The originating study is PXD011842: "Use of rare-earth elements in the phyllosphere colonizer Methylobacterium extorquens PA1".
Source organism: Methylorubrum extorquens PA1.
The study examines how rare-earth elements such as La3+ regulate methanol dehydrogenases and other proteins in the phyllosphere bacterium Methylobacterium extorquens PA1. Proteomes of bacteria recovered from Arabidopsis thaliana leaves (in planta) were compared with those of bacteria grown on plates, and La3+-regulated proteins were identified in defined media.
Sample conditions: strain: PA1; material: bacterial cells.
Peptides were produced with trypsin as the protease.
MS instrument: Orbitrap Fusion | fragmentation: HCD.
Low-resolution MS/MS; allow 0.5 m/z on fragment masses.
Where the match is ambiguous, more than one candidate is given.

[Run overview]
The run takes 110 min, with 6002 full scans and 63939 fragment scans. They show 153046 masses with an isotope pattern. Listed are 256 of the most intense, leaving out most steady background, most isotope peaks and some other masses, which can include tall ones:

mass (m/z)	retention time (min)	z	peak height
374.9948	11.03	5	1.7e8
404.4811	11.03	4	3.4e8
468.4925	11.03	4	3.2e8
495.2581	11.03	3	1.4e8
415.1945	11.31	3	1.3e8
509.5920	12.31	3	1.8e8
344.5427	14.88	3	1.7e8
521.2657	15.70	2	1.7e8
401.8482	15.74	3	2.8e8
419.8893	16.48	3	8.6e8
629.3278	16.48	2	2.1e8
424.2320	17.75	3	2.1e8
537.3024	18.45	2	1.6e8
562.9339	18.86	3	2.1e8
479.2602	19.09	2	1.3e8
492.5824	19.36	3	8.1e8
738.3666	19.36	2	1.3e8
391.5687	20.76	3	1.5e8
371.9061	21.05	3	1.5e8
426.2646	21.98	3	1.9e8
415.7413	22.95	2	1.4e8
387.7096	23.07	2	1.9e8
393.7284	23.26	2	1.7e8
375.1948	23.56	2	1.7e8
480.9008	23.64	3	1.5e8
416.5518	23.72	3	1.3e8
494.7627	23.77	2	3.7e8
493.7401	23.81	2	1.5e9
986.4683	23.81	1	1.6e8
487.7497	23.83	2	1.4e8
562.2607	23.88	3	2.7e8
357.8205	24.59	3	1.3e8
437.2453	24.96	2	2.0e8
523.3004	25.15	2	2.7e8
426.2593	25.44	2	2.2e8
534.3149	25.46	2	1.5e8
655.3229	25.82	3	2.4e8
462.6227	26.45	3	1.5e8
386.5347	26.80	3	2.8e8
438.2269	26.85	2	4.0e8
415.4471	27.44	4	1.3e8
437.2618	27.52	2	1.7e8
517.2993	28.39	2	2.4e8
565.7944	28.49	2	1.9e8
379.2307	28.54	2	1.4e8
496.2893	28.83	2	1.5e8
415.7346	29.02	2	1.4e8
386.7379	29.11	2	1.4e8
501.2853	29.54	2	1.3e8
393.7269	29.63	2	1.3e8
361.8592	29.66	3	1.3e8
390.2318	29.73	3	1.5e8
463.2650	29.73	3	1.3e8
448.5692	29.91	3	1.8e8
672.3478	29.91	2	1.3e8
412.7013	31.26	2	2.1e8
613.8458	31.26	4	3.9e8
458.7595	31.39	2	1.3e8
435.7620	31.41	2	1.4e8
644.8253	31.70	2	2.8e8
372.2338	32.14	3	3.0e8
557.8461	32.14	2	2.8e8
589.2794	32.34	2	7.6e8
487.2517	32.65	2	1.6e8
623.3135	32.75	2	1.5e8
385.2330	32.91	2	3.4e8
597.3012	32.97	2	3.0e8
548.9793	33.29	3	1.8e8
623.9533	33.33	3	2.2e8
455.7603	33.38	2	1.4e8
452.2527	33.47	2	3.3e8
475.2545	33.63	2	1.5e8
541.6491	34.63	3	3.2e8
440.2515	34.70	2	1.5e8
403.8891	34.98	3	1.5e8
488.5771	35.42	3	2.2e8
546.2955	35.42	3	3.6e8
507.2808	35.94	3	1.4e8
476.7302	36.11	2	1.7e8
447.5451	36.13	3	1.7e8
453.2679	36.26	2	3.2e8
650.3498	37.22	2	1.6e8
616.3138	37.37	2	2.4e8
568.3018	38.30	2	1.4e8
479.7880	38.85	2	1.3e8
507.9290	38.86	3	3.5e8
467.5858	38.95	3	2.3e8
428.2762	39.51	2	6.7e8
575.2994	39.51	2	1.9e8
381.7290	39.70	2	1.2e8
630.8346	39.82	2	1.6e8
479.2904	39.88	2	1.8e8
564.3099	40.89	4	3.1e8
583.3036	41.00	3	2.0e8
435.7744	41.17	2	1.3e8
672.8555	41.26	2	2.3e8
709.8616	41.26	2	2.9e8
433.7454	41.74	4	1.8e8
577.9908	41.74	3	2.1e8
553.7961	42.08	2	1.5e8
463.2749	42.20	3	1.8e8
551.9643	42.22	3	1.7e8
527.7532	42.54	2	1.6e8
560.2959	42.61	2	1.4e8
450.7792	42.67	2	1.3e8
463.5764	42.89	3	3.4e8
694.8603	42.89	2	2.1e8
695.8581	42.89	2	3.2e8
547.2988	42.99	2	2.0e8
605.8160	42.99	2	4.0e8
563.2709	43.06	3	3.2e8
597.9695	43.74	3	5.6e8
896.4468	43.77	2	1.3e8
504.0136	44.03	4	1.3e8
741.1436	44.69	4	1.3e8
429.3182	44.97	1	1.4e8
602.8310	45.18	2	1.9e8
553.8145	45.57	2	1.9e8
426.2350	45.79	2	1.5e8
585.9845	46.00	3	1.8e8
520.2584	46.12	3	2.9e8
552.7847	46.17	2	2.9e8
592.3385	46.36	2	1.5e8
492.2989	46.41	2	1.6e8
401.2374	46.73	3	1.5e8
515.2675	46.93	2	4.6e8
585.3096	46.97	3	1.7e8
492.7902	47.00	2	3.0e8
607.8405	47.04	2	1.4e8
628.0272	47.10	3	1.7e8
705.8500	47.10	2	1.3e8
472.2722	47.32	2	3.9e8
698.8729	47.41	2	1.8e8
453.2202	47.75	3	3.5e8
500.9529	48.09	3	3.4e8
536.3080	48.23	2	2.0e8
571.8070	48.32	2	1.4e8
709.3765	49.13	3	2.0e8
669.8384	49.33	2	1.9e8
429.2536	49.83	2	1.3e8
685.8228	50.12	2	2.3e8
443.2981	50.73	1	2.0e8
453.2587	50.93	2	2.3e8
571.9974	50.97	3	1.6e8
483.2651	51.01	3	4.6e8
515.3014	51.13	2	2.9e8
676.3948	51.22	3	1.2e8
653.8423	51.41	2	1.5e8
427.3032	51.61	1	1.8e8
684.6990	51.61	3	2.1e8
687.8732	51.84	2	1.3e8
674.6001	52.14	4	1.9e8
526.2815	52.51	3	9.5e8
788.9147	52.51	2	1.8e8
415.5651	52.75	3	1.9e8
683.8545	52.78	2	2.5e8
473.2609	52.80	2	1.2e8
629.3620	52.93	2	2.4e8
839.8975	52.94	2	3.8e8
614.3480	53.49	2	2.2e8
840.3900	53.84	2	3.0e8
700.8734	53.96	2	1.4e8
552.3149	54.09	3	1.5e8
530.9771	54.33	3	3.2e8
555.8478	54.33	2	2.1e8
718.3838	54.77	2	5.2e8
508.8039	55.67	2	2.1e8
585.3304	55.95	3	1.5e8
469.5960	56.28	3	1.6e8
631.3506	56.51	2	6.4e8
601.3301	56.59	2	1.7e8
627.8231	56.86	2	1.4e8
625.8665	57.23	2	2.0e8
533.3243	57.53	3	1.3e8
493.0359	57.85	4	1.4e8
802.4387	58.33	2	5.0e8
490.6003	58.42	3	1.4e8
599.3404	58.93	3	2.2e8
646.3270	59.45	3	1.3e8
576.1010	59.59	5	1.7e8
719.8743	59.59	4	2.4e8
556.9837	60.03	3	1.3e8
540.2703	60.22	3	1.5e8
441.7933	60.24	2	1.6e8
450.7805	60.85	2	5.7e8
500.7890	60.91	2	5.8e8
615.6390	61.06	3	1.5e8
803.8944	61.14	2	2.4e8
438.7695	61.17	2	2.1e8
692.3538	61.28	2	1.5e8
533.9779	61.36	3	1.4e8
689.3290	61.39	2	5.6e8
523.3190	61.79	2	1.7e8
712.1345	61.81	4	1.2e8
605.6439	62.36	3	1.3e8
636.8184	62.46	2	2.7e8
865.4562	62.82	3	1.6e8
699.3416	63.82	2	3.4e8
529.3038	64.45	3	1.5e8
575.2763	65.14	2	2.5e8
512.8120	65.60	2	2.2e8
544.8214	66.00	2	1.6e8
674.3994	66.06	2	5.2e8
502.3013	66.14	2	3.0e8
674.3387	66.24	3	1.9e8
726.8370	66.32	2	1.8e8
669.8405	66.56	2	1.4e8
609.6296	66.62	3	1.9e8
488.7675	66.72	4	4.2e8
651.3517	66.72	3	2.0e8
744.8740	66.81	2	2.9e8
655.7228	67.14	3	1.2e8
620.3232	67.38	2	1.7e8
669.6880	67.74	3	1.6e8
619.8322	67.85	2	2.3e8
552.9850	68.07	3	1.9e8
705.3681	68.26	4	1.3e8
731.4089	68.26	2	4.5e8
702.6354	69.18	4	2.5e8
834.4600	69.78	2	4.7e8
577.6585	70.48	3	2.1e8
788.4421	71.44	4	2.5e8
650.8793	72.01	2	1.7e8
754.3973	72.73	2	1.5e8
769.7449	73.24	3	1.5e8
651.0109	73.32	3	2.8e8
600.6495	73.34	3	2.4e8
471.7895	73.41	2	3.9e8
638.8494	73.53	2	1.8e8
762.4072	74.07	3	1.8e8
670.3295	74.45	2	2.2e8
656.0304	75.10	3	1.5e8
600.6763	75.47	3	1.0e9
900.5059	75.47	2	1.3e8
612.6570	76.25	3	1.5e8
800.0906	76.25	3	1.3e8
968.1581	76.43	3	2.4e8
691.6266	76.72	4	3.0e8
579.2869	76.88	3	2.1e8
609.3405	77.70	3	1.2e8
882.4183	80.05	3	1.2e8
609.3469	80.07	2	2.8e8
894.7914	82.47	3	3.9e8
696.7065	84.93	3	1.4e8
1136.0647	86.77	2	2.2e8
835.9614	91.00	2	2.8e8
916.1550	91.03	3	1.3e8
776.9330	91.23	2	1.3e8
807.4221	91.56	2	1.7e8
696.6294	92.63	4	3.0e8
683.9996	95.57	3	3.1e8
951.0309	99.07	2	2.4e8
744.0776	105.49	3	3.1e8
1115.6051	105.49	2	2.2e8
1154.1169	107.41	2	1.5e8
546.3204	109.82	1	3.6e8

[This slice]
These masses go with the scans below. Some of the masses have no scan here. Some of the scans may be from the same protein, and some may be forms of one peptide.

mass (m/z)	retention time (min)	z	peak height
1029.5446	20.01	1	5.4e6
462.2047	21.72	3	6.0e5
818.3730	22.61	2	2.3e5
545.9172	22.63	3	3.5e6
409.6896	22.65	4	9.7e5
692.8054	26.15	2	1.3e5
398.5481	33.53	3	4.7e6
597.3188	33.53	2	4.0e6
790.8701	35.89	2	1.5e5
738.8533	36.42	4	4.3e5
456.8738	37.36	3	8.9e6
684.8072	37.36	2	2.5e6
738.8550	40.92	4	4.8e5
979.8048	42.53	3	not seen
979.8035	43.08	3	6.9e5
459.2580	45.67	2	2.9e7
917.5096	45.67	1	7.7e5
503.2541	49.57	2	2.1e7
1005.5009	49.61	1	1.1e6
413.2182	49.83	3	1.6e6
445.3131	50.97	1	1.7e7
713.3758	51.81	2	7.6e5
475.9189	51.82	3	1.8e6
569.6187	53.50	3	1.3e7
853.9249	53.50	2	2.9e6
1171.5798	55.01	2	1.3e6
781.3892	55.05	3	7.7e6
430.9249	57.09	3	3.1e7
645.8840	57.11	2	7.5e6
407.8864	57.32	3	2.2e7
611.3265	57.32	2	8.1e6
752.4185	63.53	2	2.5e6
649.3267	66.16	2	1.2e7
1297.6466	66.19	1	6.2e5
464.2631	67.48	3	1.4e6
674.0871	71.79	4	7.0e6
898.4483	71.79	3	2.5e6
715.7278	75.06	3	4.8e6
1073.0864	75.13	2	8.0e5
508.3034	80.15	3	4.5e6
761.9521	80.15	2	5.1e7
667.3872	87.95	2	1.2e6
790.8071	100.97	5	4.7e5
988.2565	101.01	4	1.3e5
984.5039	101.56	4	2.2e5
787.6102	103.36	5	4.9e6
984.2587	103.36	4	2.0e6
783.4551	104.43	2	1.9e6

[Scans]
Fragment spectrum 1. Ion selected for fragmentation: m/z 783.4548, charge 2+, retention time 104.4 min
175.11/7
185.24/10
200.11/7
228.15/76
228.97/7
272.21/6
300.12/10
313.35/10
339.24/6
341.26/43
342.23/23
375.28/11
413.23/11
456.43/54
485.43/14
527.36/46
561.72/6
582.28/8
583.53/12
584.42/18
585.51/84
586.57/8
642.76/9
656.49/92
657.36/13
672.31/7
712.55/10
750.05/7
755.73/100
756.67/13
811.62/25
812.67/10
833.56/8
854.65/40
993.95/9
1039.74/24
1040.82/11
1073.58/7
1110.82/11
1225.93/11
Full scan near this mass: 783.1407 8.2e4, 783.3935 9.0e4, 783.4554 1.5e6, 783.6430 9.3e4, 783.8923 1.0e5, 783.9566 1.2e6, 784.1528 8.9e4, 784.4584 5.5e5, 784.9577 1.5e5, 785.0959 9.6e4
Plausible peptides:
  (+43.01)-AIIDAGQVVAPLSIR	0.90
Fragment ions:
755.73  y7
656.49  y6
585.51  y5
228.15  b2
456.43  b4
527.36  b5
341.26  b3
854.65  y8
811.62  b8
1039.74  y10
584.42  b6
756.67  y7 M+1
657.36  y6 M+1
1040.82  y10 M+1
1110.82  y11
375.28  y3
1225.93  y12
313.35  a3
812.67  b8 M+1
712.55  b7
586.57  y5 M+1
200.11  a2
175.11  y1

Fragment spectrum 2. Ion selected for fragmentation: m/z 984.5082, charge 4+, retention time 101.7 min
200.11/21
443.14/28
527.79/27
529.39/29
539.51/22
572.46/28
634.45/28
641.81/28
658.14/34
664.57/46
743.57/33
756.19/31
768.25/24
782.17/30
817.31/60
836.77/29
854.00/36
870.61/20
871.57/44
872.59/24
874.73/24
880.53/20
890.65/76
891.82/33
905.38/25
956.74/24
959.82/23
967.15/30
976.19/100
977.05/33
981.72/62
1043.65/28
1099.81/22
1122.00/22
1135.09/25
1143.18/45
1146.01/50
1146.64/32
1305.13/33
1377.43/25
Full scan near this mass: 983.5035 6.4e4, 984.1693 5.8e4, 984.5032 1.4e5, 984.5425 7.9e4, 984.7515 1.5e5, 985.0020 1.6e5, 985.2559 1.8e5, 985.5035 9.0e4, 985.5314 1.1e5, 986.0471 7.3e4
Plausible peptides:
  GLMAKPSGEIIETPIISNFKEGLDVLEYFN(+0.98)STHGAR	0.35
  GLMAKPSGEIIETPIISNFKEGLDVLEYFNSTHGAR as its M+1 isotope	0.10
Fragment ions under the best match:
890.65  y8
1146.01  y31+++
664.57  b13++
1143.18  y20++
871.57  b9
743.57  y7
891.82  y8 M+1
1305.13  y23++
905.38  y16++
1377.43  b26++
956.74  a10
872.59  b9 M+1
1099.81  y19++

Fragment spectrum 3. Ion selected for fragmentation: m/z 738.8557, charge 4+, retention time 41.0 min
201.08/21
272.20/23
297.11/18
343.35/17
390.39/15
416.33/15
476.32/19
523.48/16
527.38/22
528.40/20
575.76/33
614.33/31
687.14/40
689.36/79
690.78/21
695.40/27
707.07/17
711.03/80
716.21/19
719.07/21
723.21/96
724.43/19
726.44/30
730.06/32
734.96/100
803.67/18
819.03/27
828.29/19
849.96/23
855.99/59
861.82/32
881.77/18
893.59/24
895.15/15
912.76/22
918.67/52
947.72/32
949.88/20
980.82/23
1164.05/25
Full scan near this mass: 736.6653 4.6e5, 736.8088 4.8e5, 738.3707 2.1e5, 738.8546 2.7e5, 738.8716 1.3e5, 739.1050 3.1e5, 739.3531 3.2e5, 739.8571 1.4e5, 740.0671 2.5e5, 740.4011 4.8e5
Plausible peptides:
  ISAVQKDENGADKQVNSIYM(+15.99)MSHSGAR	0.55
  ISAVQKDENGADKQVNSIYMM(+15.99)SHSGAR	0.30
Fragment ions under the best match:
734.96  y13++
575.76  y15+++
861.82  y23+++
614.33  y6
819.03  y22+++
272.20  b3
527.38  y5
201.08  b2
949.88  b18++
343.35  a4
390.39  y4

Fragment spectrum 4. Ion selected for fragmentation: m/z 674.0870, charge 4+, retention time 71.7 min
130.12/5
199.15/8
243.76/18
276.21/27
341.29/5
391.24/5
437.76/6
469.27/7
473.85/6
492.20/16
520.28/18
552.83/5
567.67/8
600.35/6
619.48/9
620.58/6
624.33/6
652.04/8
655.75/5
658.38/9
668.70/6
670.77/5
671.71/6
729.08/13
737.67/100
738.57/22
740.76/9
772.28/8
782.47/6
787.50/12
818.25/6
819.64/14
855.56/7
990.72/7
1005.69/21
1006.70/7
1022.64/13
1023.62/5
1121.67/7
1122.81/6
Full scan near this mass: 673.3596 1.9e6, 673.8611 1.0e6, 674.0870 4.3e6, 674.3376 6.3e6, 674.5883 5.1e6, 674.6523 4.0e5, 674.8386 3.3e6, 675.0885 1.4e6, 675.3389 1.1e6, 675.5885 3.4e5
Plausible peptides:
  AGISFGKDDMVVPENKWSIVEDTR	0.99
Fragment ions:
737.67  y12++
276.21  y2
1005.69  y8
520.28  y4
492.20  y12+++
819.64  y7
1022.64  b10
619.48  y5
567.67  y9++
1006.70  y8 M+1
1121.67  b11
818.25  y21+++
391.24  y3
1023.62  b10 M+1

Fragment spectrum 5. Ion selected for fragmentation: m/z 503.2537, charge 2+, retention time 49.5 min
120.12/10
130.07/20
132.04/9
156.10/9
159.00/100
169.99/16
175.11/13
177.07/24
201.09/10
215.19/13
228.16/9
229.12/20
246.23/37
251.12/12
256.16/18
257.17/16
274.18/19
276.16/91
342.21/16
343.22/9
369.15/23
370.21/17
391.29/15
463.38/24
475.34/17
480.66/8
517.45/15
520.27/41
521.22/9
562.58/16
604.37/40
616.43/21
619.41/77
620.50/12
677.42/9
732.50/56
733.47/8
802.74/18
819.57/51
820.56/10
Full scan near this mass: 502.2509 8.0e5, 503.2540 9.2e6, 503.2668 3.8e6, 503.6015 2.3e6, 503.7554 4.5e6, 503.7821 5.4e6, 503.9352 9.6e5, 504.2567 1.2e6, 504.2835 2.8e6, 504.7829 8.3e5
Compared with scan 4, this peptide measures about 1687.83 Da lighter. Recurring here: that scan's y2, y3, y4, y5 and y7.
Plausible peptides:
  WSIVEDTR	0.99
Fragment ions:
276.16  y2
619.41  y5
732.50  y6
819.57  y7
520.27  y4
246.23  a2
274.18  b2
256.16  b2-H2O
391.29  y3
175.11  y1
620.50  y5 M+1
820.56  y7 M+1
521.22  y4 M+1
733.47  y6 M+1

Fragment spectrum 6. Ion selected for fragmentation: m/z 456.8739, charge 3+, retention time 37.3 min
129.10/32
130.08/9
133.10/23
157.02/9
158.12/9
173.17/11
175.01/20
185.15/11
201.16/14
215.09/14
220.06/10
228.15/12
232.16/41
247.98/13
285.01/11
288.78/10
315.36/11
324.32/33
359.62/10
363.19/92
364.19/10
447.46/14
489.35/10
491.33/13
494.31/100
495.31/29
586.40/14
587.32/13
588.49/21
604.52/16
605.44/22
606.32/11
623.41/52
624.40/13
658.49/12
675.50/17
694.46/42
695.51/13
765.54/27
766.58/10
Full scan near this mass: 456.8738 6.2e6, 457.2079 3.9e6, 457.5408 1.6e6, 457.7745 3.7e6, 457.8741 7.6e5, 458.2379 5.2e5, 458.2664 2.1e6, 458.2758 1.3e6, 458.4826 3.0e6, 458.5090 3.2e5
Plausible peptides:
  C(+57.02)SDKLAAEMMGR	0.99
Fragment ions:
494.31  y4
363.19  y3 or b3
623.41  y5
694.46  y6
232.16  y2
495.31  y4 M+1
765.54  y7
133.10  a1
675.50  b6
604.52  b5
586.40  b5-H2O
247.98  y4++ or b2
695.51  y6 M+1
624.40  y5 M+1
491.33  b4
766.58  y7 M+1
158.12  y1-NH3

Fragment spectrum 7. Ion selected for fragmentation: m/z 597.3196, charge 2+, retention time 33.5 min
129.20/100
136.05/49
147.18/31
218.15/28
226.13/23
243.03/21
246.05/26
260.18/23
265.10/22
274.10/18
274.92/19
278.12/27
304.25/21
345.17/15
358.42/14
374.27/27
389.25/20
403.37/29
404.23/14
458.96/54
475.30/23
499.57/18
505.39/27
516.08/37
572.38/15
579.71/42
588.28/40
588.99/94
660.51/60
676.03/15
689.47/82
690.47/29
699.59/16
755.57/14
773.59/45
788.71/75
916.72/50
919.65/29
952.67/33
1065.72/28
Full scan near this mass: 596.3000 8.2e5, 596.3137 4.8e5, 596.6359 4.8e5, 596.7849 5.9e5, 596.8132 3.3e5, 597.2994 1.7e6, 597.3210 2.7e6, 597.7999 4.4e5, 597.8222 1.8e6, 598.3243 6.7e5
Plausible peptides:
  YNKVVDAWAK	0.99
Fragment ions:
129.20  y1-H2O
689.47  y6
788.71  y7
458.96  y8++
916.72  y8
588.28  precursor-H2O++
516.08  y9++
147.18  y1
690.47  y6 M+1
218.15  y2
278.12  b2
505.39  b4
260.18  b2-H2O
475.30  y4
389.25  b3-NH3
572.38  y5-H2O
345.17  y6++

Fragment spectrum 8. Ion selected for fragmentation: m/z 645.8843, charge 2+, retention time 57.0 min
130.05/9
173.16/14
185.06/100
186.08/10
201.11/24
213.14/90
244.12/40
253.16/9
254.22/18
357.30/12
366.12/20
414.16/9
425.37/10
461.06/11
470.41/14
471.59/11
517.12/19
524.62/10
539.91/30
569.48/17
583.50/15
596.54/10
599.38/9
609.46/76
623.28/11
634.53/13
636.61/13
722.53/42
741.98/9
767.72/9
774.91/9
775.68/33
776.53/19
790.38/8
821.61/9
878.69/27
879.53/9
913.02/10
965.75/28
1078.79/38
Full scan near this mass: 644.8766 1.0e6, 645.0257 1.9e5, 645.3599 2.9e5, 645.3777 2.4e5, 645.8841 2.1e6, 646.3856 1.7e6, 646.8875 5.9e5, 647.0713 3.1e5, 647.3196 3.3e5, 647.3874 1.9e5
Plausible peptides:
  VILSGVLPMHPK	0.99
Fragment ions:
185.06  a2
213.14  b2
609.46  y5
722.53  y6
244.12  y2
1078.79  y10
539.91  y10++
965.75  y9
878.69  y8
569.48  b6
470.41  b5
596.54  y11++
524.62  b10++
821.61  y7
879.53  y8 M+1

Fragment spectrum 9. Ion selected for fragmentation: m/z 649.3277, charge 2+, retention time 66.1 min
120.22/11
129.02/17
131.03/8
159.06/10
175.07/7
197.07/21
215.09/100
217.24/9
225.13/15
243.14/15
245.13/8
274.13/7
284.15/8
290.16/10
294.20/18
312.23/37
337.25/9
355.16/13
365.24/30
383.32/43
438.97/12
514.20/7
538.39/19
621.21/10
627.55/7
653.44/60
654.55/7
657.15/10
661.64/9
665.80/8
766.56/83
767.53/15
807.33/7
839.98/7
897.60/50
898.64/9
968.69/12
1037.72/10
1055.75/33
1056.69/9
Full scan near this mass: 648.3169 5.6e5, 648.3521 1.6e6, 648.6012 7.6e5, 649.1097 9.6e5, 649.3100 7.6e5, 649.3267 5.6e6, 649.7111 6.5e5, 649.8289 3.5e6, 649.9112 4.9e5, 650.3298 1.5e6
Plausible peptides:
  EISAMIDTVYR	0.99
Fragment ions:
215.09  a2
766.56  y6
653.44  y5
897.60  y7
383.32  b4-H2O
312.23  b3-H2O
1055.75  y9
538.39  y4
243.14  b2
767.53  y6 M+1
225.13  b2-H2O
968.69  y8
1037.72  y9-H2O
1056.69  y9 M+1
898.64  y7 M+1
175.07  y1
654.55  y5 M+1
627.55  b6-H2O

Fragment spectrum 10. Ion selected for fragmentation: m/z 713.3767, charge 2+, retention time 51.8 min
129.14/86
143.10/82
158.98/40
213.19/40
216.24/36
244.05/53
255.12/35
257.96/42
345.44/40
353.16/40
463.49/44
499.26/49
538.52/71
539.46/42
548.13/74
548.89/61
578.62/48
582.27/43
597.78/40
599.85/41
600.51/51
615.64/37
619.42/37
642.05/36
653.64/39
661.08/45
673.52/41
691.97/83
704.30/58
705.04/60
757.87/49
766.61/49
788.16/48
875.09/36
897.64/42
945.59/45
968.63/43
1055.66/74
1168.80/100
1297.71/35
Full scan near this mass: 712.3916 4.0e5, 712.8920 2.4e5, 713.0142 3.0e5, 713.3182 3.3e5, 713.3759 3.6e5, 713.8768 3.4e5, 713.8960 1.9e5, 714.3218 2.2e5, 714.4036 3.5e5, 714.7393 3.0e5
Compared with scan 9, this peptide measures about 128.10 Da heavier. The peaks in common include scan 9's y4, y6, y7, y8 and y9.
Plausible peptides:
  KEISAMIDTVYR	0.99
Fragment ions:
1168.80  y10
1055.66  y9
538.52  y4
704.30  precursor-H2O++
766.61  y6
968.63  y8
897.64  y7
1297.71  y11

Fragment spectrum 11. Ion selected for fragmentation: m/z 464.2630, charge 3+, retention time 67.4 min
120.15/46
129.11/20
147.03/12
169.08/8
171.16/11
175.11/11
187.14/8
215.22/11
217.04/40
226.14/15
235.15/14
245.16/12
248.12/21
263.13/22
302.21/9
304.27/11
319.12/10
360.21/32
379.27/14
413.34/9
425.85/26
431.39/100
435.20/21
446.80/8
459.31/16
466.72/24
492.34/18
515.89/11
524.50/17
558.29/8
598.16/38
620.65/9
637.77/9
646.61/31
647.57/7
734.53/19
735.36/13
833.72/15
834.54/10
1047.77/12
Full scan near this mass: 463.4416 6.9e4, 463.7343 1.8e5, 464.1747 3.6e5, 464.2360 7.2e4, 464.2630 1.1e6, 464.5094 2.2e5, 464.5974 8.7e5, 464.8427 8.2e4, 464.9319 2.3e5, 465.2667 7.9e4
Plausible peptides:
  VPFDVVNKLMTK	0.99
Fragment ions:
431.39  y11+++
120.15  immonium F
598.16  y10++
646.61  y11++
466.72  y8++
248.12  y2
129.11  y1-H2O
734.53  y6
492.34  y4
524.50  y9++
459.31  b4
833.72  y7
379.27  y3
147.03  y1
1047.77  y9
834.54  y7 M+1
620.65  y5
169.08  a2
558.29  b5

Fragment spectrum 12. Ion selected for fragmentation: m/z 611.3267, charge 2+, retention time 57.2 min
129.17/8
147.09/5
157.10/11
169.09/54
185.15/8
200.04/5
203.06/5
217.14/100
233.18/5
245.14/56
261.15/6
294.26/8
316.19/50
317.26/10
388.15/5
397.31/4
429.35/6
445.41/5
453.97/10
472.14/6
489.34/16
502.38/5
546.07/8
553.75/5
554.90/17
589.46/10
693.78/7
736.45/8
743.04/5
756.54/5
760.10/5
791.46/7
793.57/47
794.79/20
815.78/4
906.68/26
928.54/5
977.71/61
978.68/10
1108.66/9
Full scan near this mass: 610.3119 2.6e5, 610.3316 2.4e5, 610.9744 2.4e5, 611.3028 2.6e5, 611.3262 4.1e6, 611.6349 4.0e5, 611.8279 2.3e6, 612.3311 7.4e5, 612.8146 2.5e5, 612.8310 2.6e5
Plausible peptides:
  IMALGFSHAFK	0.99
Fragment ions:
217.14  a2
977.71  y9
245.14  b2
316.19  b3
793.57  y7
906.68  y8
554.90  y10++
489.34  y9++
589.46  y5
978.68  y9 M+1
453.97  y8++
1108.66  y10
129.17  y1-H2O
736.45  y6
546.07  y10-H2O++
294.26  y2
429.35  b4
147.09  y1
502.38  y4
928.54  b9
397.31  y7++

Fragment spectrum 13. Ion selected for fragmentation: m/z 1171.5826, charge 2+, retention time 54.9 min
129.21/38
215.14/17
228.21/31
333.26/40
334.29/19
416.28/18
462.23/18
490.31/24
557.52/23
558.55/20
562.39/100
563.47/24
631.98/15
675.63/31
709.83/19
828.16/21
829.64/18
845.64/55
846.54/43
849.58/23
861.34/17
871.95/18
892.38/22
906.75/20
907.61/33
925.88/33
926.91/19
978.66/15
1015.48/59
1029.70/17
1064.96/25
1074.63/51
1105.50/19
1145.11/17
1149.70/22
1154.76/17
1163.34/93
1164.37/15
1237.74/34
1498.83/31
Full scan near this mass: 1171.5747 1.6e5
Plausible peptides:
  TLVKDYEQQYNDGLITQGEK	0.99
Fragment ions:
562.39  y5
1015.48  y17++
845.64  y8
1074.63  y10
333.26  y3
129.21  y1-H2O
1237.74  y11
675.63  y6
1064.96  y18++
563.47  y5 M+1
557.52  b5
849.58  b7
1105.50  b9
215.14  b2

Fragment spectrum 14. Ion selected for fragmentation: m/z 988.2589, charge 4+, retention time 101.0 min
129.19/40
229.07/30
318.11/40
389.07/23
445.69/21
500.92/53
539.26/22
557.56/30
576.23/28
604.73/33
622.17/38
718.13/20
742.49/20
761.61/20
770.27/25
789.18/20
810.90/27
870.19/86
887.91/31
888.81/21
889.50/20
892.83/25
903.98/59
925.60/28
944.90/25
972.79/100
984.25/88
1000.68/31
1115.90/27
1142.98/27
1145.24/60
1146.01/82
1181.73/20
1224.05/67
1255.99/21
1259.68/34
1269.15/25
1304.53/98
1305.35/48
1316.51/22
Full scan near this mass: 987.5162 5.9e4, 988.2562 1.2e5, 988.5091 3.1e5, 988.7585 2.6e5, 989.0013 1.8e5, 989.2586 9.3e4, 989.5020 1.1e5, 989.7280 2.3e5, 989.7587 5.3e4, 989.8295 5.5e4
Plausible peptides:
  GLM(+15.99)AKPSGEIIETPIISNFKEGLDVLEYFNSTHGAR	0.90
Fragment ions:
1304.53  y23++
870.19  y23+++
500.92  b10++
318.11  b3
622.17  b12++
1259.68  b35+++
1000.68  b10
557.56  b11++
925.60  b18-H2O++
1142.98  y20++
389.07  b4
445.69  y8++
1255.99  y22++
889.50  y8
1181.73  y10
742.49  y7

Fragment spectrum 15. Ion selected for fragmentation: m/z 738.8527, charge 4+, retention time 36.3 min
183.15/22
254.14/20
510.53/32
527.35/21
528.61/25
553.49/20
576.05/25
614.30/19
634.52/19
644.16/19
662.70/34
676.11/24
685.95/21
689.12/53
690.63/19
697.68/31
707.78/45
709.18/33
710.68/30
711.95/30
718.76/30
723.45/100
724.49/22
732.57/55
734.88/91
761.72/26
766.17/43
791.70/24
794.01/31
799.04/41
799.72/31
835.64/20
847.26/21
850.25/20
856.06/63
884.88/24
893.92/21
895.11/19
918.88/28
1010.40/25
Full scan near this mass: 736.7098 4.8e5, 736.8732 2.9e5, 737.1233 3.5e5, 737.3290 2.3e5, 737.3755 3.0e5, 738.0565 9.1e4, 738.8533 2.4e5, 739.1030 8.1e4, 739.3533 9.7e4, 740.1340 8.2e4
Plausible peptides:
  ISAVQKDENGADKQVNSIYM(+15.99)MSHSGAR	0.30
  ISAVQKDENGADKQVNSIYMM(+15.99)SHSGAR	0.30
Fragment ions under the best match:
734.88  y13++
799.04  y14++
528.61  b15+++ or y9++
183.15  b2-H2O
527.35  y5
254.14  b3-H2O
614.30  y6

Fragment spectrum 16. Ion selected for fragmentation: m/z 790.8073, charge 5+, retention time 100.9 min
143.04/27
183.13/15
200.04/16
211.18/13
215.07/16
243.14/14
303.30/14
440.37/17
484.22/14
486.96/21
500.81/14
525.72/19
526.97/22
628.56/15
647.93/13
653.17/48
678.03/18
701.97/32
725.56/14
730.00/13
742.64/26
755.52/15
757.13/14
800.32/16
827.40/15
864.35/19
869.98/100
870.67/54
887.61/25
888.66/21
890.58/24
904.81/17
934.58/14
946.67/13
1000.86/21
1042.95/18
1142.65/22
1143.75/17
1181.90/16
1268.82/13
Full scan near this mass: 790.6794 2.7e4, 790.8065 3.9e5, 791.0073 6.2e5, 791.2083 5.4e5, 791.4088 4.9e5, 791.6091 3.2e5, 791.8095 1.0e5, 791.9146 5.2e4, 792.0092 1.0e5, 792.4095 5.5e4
Same neutral mass as scan 14, in a different charge state and at about the same time. The peaks in common include scan 14's b10, y7, y10, y20++ and y23+++.
Plausible peptides:
  GLM(+15.99)AKPSGEIIETPIISNFKEGLDVLEYFNSTHGAR	0.90
Fragment ions:
869.98  y23+++
742.64  y7
887.61  b9
1142.65  y20++
526.97  y9++
1000.86  b10
904.81  y16++
440.37  y4
1181.90  y10
628.56  y6
725.56  y7-NH3
303.30  y3
934.58  b18++

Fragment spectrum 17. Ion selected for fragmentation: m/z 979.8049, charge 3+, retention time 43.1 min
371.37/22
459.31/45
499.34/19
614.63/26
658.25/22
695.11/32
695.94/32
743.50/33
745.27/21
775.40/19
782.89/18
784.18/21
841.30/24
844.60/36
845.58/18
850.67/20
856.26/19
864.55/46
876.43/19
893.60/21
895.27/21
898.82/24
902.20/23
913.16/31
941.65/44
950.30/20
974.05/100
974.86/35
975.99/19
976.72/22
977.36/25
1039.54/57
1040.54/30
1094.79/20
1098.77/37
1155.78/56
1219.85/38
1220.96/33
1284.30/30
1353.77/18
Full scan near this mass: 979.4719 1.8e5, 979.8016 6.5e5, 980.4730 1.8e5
Plausible peptides:
  ISAVQKDEN(+0.98)GADKQVNSIYMMSHSGAR	0.75
  ISAVQKDENGADKQ(+0.98)VNSIYMMSHSGAR	0.10
Fragment ions under the best match:
974.05  precursor-H2O+++
1039.54  y9
1098.77  y20++
743.50  b14++
1040.54  y9 M+1
1284.30  y23++
614.63  y6
841.30  b16-H2O++
371.37  b4
976.72  y18++
784.18  b15-H2O++
745.27  y7
893.60  b17++
950.30  b18++
499.34  b5
876.43  y8
1353.77  y12

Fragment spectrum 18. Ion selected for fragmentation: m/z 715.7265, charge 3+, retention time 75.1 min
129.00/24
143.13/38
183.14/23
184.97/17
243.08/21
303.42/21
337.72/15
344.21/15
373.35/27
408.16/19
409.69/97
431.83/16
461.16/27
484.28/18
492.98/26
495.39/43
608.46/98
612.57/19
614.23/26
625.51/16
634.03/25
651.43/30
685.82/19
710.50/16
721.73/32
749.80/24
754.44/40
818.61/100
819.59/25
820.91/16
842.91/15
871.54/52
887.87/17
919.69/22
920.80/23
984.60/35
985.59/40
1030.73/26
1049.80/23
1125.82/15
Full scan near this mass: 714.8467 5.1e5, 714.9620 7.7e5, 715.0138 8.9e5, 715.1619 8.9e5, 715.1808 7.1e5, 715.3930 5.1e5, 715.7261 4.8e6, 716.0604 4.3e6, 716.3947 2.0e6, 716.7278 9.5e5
Plausible peptides:
  GLMAKPSGEIIETPIISNFK	0.99
Fragment ions:
818.61  y7
608.46  y5
871.54  b9
495.39  y4
143.13  a2
984.60  b10
721.73  y6
373.35  b4
614.23  b12++
492.98  b10++
1030.73  y9-H2O
819.59  y7 M+1
919.69  y8

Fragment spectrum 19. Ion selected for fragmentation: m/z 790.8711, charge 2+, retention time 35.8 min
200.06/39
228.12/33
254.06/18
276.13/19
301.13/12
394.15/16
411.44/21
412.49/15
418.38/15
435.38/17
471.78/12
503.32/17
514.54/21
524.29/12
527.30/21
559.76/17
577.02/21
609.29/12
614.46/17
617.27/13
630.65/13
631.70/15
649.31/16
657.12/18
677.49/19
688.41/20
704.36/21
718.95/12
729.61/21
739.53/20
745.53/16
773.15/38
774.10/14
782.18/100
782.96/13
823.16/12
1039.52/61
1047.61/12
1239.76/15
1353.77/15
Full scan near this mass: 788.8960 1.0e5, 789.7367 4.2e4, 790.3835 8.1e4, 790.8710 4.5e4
Plausible peptides:
  QVNSIYMMSHSGAR	0.99
Fragment ions:
782.18  precursor-H2O++
1039.52  y9
200.06  a2
228.12  b2
577.02  y10++
527.30  y5
411.44  b4-H2O
688.41  b6-NH3
677.49  a6 or y12++
614.46  y6
745.53  y7
1239.76  y11
1353.77  y12
524.29  b5-H2O

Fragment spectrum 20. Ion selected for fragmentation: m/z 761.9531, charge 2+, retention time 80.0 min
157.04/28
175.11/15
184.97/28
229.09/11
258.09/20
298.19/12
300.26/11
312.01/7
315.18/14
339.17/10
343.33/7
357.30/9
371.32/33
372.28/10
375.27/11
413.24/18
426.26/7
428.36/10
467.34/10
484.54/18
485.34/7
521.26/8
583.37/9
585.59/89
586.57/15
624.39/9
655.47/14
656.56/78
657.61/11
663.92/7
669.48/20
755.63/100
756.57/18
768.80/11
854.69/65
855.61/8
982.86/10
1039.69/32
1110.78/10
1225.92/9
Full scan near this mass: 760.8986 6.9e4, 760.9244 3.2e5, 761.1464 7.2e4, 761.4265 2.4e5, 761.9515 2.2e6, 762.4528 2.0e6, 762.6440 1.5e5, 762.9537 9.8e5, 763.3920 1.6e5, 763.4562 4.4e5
Against scan 1, the neutral mass is about 43.00 Da lighter. Recurring here: that scan's y3, y5, y6, y7, y8, y10, y11 and y12. Shifted by that mass: scan 1's b3 to 298.19, b4 to 413.24, b5 to 484.54, b7 to 669.48.
Plausible peptides:
  AIIDAGQVVAPLSIR	0.99
Fragment ions:
755.63  y7
585.59  y5
656.56  y6
854.69  y8
1039.69  y10
157.04  a2 or y1-H2O
669.48  b7
484.54  b5
413.24  b4
756.57  y7 M+1
586.57  y5 M+1
175.11  y1
298.19  b3
657.61  y6 M+1
375.27  y3
1110.78  y11
982.86  y9
357.30  y3-H2O
1225.92  y12
855.61  y8 M+1
485.34  b5 M+1

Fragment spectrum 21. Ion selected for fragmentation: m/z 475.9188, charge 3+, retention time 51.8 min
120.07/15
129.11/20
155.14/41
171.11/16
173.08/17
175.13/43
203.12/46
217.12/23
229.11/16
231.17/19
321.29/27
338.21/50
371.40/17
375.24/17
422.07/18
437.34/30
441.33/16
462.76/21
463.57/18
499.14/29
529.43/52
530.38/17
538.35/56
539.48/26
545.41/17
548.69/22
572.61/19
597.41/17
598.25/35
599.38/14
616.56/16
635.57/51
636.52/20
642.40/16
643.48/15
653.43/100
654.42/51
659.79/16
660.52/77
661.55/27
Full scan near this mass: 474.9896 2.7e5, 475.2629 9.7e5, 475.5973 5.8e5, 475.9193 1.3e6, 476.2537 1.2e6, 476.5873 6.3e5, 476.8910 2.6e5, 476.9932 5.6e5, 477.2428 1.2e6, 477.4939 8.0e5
Against scan 9, this peptide measures about 128.09 Da heavier. Recurring here: scan 9's y1, y4 and y5. Moved by the same mass: that scan's b2 to 371.40 (b3 here).
Plausible peptides:
  KEISAMIDTVYR	0.99
Fragment ions:
653.43  y5
660.52  b6
538.35  y4
529.43  b5
654.42  y5 M+1
338.21  y2
175.13  y1
437.34  y3
661.55  b6 M+1
539.48  y4 M+1
530.38  b5 M+1
371.40  b3
441.33  b4-NH3
642.40  b6-H2O

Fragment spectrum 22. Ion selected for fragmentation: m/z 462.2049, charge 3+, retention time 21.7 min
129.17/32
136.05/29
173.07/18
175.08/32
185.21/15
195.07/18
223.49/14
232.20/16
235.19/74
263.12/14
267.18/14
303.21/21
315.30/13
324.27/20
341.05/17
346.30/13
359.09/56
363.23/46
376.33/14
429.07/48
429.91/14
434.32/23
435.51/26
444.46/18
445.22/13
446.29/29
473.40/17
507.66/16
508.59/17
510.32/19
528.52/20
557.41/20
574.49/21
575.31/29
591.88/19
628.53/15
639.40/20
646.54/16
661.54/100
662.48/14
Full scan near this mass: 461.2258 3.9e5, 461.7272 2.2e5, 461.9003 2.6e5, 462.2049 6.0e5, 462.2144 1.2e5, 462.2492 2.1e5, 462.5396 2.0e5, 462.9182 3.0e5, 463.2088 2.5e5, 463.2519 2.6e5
Against scan 6, this peptide measures about 15.99 Da heavier. The peaks in common include scan 6's y2. Shifted by that mass: scan 6's y4 to 510.32, y5 to 639.40.
Plausible peptides:
  C(+57.02)SDKLAAEM(+15.99)MGR	0.80
  C(+57.02)SDKLAAEMM(+15.99)GR	0.05
Fragment ions under the best match:
363.23  y3 or b3
175.08  y1
639.40  y5
510.32  y4
232.20  y2

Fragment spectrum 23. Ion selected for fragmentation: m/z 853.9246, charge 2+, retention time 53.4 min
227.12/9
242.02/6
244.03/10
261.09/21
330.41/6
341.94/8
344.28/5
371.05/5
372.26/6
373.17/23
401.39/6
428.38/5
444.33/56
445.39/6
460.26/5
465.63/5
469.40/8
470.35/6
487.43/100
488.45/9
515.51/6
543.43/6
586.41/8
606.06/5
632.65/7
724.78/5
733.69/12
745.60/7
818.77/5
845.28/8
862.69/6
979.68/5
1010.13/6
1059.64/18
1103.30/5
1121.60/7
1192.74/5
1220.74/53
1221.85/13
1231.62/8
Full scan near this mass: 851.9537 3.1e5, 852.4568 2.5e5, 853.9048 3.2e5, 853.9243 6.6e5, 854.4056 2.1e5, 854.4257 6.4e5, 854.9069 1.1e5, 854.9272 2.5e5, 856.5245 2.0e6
Plausible peptides:
  AGISFGKDDMVVPENK	0.90
Fragment ions:
487.43  y4
1220.74  b12
373.17  y3-NH3
261.09  y2
1221.85  b12 M+1
733.69  y13++
244.03  y2-NH3
488.45  y4 M+1
845.28  precursor-H2O++
469.40  y4-H2O
1231.62  y11
586.41  y5
1121.60  b11
372.26  y3-H2O
242.02  b3
1192.74  a12

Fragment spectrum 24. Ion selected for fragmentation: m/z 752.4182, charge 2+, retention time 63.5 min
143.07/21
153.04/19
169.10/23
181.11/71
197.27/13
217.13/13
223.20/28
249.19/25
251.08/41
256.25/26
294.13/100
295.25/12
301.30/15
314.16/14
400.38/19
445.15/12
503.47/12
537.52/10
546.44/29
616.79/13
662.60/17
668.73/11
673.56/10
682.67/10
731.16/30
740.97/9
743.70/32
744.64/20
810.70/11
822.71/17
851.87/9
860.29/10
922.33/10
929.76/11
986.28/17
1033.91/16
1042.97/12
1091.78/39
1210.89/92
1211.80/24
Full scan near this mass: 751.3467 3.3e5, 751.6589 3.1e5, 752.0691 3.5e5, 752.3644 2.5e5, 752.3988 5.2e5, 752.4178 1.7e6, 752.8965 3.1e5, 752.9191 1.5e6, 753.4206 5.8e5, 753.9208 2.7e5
Plausible peptides:
  (+43.01)-HLPAINAAGIQEVK	0.85
Fragment ions:
294.13  b2
1210.89  y12
181.11  b1
743.70  precursor-H2O++
1211.80  y12 M+1
662.60  y13++
616.79  y5
445.15  b9++
1042.97  y10
503.47  y4
929.76  y9
673.56  y6

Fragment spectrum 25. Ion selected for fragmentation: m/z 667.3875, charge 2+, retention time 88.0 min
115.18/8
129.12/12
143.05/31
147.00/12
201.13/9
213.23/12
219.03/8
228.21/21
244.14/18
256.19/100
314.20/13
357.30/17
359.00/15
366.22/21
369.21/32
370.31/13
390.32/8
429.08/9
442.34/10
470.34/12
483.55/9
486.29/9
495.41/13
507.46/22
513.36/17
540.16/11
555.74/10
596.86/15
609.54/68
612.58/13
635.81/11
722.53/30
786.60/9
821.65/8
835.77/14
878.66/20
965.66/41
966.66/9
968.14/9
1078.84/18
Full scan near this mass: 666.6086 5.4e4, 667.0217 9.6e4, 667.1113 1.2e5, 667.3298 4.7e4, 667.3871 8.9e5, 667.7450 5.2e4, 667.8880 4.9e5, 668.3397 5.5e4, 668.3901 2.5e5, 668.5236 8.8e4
Relative to scan 8, the neutral mass is about 43.01 Da heavier. Recurring here: scan 8's y2, y5, y6, y7, y8, y9, y10 and y10++. Shifted by that mass: scan 8's b2 to 256.19, b5 to 513.36, b6 to 612.58.
Plausible peptides:
  (+43.01)-VILSGVLPMHPK	0.85
Fragment ions:
256.19  b2
609.54  y5
965.66  y9
369.21  b3
143.05  b1
722.53  y6
228.21  a2
878.66  y8
244.14  y2
1078.84  y10
513.36  b5
495.41  b5-H2O or y4-NH3
612.58  b6
147.00  y1
129.12  y1-H2O
540.16  y10++
966.66  y9 M+1
483.55  y9++
821.65  y7
115.18  a1

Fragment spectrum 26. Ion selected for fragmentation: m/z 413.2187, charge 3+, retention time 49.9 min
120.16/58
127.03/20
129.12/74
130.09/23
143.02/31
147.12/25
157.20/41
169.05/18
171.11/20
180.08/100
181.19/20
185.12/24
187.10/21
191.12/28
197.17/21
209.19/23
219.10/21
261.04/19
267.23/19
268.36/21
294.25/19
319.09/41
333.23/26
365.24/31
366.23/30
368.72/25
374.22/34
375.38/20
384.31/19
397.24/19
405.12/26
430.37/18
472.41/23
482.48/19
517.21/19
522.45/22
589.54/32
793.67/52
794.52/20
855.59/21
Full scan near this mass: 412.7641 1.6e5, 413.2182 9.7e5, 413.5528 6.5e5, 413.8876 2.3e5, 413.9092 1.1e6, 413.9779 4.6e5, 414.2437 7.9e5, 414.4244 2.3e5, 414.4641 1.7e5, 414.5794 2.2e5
Relative to scan 12, this peptide measures about 16.00 Da heavier. Shared peaks include scan 12's y1, y2, y5, y7 and y7++. Shifted by that mass: that scan's b2 to 261.04.
Plausible peptides:
  IM(+15.99)ALGFSHAFK	0.99
Fragment ions:
129.12  y1-H2O
120.16  immonium F
793.67  y7
589.54  y5
365.24  y3
368.72  y6++ or b7++
147.12  y1
794.52  y7 M+1
261.04  b2
397.24  y7++
294.25  y2

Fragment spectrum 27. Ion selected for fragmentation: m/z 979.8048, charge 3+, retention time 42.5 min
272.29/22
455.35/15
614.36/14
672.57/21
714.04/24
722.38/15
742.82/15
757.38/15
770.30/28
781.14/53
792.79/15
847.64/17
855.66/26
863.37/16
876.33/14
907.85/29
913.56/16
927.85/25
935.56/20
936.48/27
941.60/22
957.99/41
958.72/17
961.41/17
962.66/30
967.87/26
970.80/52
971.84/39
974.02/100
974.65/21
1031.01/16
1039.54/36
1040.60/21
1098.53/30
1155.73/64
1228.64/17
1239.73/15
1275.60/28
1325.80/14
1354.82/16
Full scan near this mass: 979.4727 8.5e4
Plausible peptides:
  ISAVQKDENGADKQVNSIYMMSHSGAR as its M+1 isotope	0.45
  ISAVQKDENGADKQVN(+0.98)SIYMMSHSGAR	0.35
  ISAVQKDENGADKQ(+0.98)VNSIYMMSHSGAR	0.05
Fragment ions under the best match:
1155.73  y21++
1039.54  y9
272.29  b3
1040.60  y9 M+1
1228.64  b12
1031.01  b19++
792.79  b15++
742.82  b14++
1239.73  y11
614.36  y6
876.33  y8

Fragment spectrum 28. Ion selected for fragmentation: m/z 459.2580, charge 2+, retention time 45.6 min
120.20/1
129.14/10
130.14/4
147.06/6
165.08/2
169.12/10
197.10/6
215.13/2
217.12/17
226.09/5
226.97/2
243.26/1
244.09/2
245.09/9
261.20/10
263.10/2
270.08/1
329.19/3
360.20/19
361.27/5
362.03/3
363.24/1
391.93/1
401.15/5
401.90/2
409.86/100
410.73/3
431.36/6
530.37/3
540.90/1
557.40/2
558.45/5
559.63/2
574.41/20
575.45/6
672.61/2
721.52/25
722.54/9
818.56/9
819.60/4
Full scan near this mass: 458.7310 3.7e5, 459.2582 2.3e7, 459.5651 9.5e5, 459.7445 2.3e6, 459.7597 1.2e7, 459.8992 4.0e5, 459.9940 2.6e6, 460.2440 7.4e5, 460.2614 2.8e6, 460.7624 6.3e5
Against scan 11, this peptide measures about 473.27 Da lighter. Shared peaks include scan 11's b5 and y1. Shifted by that mass, divided by the ion's charge: that scan's y6 to 261.20 (y2 here), y7 to 360.20 (y3 here), y9 to 574.41 (y5 here), y11++ to 409.86 (y7++ here).
Plausible peptides:
  VPFDVVNK	0.99
Fragment ions:
409.86  y7++
721.52  y6
574.41  y5
360.20  y3
261.20  y2
129.14  y1-H2O
169.12  a2
722.54  y6 M+1
818.56  y7
431.36  a4
575.45  y5 M+1
147.06  y1
197.10  b2
558.45  b5
819.60  y7 M+1
530.37  a5
559.63  b5 M+1
244.09  y2-NH3

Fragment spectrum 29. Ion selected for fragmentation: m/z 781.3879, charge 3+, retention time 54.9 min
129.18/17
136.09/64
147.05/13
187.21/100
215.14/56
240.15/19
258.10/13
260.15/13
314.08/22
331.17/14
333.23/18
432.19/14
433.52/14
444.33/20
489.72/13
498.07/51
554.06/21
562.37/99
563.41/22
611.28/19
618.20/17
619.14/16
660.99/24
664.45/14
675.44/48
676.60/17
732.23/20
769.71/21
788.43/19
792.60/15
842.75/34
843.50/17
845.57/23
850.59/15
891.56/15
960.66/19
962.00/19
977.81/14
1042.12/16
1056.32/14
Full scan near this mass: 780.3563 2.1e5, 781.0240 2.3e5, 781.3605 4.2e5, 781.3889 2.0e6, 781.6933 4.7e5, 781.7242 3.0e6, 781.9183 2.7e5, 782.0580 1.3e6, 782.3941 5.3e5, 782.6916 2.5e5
The same neutral mass as scan 13, in a different charge state and at about the same time. Shared peaks include that scan's b2, y3, y5, y6 and y8.
Plausible peptides:
  TLVKDYEQQYNDGLITQGEK	0.99
Fragment ions:
187.21  a2
562.37  y5
136.09  immonium Y
215.14  b2
675.44  y6
845.57  y8
563.41  y5 M+1
444.33  y4-NH3
788.43  y7
960.66  y9
333.23  y3
129.18  y1-H2O
676.60  y6 M+1
147.05  y1

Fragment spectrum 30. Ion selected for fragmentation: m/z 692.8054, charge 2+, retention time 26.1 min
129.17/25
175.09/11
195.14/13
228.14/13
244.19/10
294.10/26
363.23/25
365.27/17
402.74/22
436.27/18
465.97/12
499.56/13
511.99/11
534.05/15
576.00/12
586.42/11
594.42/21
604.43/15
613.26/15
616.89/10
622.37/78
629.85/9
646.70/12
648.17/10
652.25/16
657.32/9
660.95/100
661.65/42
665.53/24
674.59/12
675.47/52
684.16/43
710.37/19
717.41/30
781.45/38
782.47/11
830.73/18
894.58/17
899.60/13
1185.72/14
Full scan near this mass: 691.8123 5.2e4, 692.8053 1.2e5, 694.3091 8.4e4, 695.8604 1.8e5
Compared with scan 6, the neutral mass is about 16.00 Da heavier. The peaks in common include scan 6's b5 and b6. Moved by the same mass: scan 6's y6 to 710.37, y7 to 781.45.
Plausible peptides:
  C(+57.02)SDKLAAEMM(+15.99)GR	0.55
  C(+57.02)SDKLAAEM(+15.99)MGR	0.45
Fragment ions under the best match:
622.37  y5-NH3
675.47  b6
684.16  precursor-H2O++
781.45  y7
363.23  b3
710.37  y6
894.58  y8
604.43  b5
782.47  y7 M+1
511.99  y9++
586.42  b5-H2O

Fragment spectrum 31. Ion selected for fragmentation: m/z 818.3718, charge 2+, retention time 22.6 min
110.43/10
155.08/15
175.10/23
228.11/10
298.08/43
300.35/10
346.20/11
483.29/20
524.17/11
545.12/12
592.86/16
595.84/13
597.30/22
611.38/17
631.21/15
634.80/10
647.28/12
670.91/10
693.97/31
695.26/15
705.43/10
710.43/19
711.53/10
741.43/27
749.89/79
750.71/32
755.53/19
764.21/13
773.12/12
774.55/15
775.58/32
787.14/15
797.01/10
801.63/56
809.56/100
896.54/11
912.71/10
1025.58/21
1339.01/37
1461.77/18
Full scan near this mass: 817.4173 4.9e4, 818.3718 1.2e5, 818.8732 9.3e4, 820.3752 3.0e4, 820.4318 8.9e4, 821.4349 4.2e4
Plausible peptides:
  HC(+57.02)GQKESVIFC(+57.02)DR	0.99
Fragment ions:
749.89  y12++
298.08  b2
175.10  y1
597.30  y4
1025.58  y8
483.29  b4
710.43  y5
1461.77  b12
611.38  b5
896.54  y7
711.53  y5 M+1

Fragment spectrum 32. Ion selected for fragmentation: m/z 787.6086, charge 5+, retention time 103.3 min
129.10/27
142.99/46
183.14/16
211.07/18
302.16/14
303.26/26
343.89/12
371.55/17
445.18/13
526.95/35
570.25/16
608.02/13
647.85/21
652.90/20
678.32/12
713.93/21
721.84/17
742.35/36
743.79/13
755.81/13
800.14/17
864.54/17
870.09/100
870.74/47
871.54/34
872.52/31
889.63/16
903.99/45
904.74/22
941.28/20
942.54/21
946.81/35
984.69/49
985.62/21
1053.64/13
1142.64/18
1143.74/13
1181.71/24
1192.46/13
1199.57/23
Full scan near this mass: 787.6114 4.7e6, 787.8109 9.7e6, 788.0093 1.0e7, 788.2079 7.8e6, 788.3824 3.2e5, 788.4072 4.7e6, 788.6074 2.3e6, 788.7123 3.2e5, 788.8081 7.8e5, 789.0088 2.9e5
Relative to scan 16, this peptide measures about 15.99 Da lighter. Shared peaks include scan 16's y3, y7, y9++, y10, y16++ and y20++. Moved by the same mass: scan 16's b10 to 984.69.
Plausible peptides:
  GLMAKPSGEIIETPIISNFKEGLDVLEYFNSTHGAR	0.90
Fragment ions:
984.69  b10
742.35  y7
526.95  y9++
946.81  y25+++
303.26  y3
1181.71  y10
1199.57  y21++
904.74  y16++
647.85  y11++
985.62  b10 M+1
1142.64  y20++
800.14  y21+++
889.63  y8
302.16  b3

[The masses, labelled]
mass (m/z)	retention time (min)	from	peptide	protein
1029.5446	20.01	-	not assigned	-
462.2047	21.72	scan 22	C(+57.02)SDKLAAEM(+15.99)MGR (site uncertain)	rpoC
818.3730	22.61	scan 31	HC(+57.02)GQKESVIFC(+57.02)DR	rpoC
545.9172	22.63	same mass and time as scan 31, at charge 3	HC(+57.02)GQKESVIFC(+57.02)DR	rpoC
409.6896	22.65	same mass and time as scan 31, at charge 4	HC(+57.02)GQKESVIFC(+57.02)DR	rpoC
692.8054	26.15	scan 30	C(+57.02)SDKLAAEMM(+15.99)GR (site uncertain)	rpoC
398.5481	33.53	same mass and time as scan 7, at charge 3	YNKVVDAWAK	rpoC
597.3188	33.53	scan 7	YNKVVDAWAK	rpoC
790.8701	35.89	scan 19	QVNSIYMMSHSGAR	rpoC
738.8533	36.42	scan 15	ISAVQKDENGADKQVNSIYM(+15.99)MSHSGAR (only a guess)	rpoC, if the peptide is right
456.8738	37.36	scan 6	C(+57.02)SDKLAAEMMGR	rpoC
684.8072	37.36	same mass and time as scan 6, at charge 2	C(+57.02)SDKLAAEMMGR	rpoC
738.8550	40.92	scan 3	ISAVQKDENGADKQVNSIYM(+15.99)MSHSGAR (site uncertain)	rpoC
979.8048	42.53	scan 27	ISAVQKDENGADKQVNSIYMMSHSGAR as its M+1 isotope (modification uncertain)	rpoC
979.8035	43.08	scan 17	ISAVQKDEN(+0.98)GADKQVNSIYMMSHSGAR (site uncertain)	rpoC
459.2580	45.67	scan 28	VPFDVVNK	rpoC
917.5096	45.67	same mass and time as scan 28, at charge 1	VPFDVVNK	rpoC
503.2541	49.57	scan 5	WSIVEDTR	rpoC
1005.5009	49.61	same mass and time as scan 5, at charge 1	WSIVEDTR	rpoC
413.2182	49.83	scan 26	IM(+15.99)ALGFSHAFK	rpoC
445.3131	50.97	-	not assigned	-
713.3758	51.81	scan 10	KEISAMIDTVYR	rpoC
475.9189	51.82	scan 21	KEISAMIDTVYR	rpoC
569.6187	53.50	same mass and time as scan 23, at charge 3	AGISFGKDDMVVPENK	rpoC
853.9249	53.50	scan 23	AGISFGKDDMVVPENK	rpoC
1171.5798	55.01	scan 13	TLVKDYEQQYNDGLITQGEK	rpoC
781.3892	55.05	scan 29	TLVKDYEQQYNDGLITQGEK	rpoC
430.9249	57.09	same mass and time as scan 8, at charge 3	VILSGVLPMHPK	rpoC
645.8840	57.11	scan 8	VILSGVLPMHPK	rpoC
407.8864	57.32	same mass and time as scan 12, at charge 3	IMALGFSHAFK	rpoC
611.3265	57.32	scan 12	IMALGFSHAFK	rpoC
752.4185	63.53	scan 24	(+43.01)-HLPAINAAGIQEVK	rpoC
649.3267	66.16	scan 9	EISAMIDTVYR	rpoC
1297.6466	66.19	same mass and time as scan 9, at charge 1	EISAMIDTVYR	rpoC
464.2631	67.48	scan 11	VPFDVVNKLMTK	rpoC
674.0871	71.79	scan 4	AGISFGKDDMVVPENKWSIVEDTR	rpoC
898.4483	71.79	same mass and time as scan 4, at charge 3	AGISFGKDDMVVPENKWSIVEDTR	rpoC
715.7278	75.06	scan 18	GLMAKPSGEIIETPIISNFK	rpoC
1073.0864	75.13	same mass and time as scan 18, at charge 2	GLMAKPSGEIIETPIISNFK	rpoC
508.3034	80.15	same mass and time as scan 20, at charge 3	AIIDAGQVVAPLSIR	rpoC
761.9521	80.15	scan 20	AIIDAGQVVAPLSIR	rpoC
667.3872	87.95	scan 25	(+43.01)-VILSGVLPMHPK	rpoC
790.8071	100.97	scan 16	GLM(+15.99)AKPSGEIIETPIISNFKEGLDVLEYFNSTHGAR	rpoC
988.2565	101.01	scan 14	GLM(+15.99)AKPSGEIIETPIISNFKEGLDVLEYFNSTHGAR	rpoC
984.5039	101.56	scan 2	GLMAKPSGEIIETPIISNFKEGLDVLEYFN(+0.98)STHGAR (only a guess)	rpoC, if the peptide is right
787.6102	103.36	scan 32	GLMAKPSGEIIETPIISNFKEGLDVLEYFNSTHGAR	rpoC
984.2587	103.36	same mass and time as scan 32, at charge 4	GLMAKPSGEIIETPIISNFKEGLDVLEYFNSTHGAR	rpoC
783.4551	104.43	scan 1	(+43.01)-AIIDAGQVVAPLSIR	rpoC

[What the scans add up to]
- Scans 1, 3, 4, 5, 6, 7, 8, 9, 10, 11, 12, 13, 14, 16, 17, 18, 19, 20, 21, 22, 23, 24, 25, 26, 27, 28, 29, 30, 31 and 32: 19 peptides of DNA-directed RNA polymerase subunit beta' (rpoC, A9W8N9, Methylorubrum extorquens). These scans cover residues 585-737, 751-786, 830-844 and 873-886 of its 1405 residues. Scans 2 and 15 may belong here too.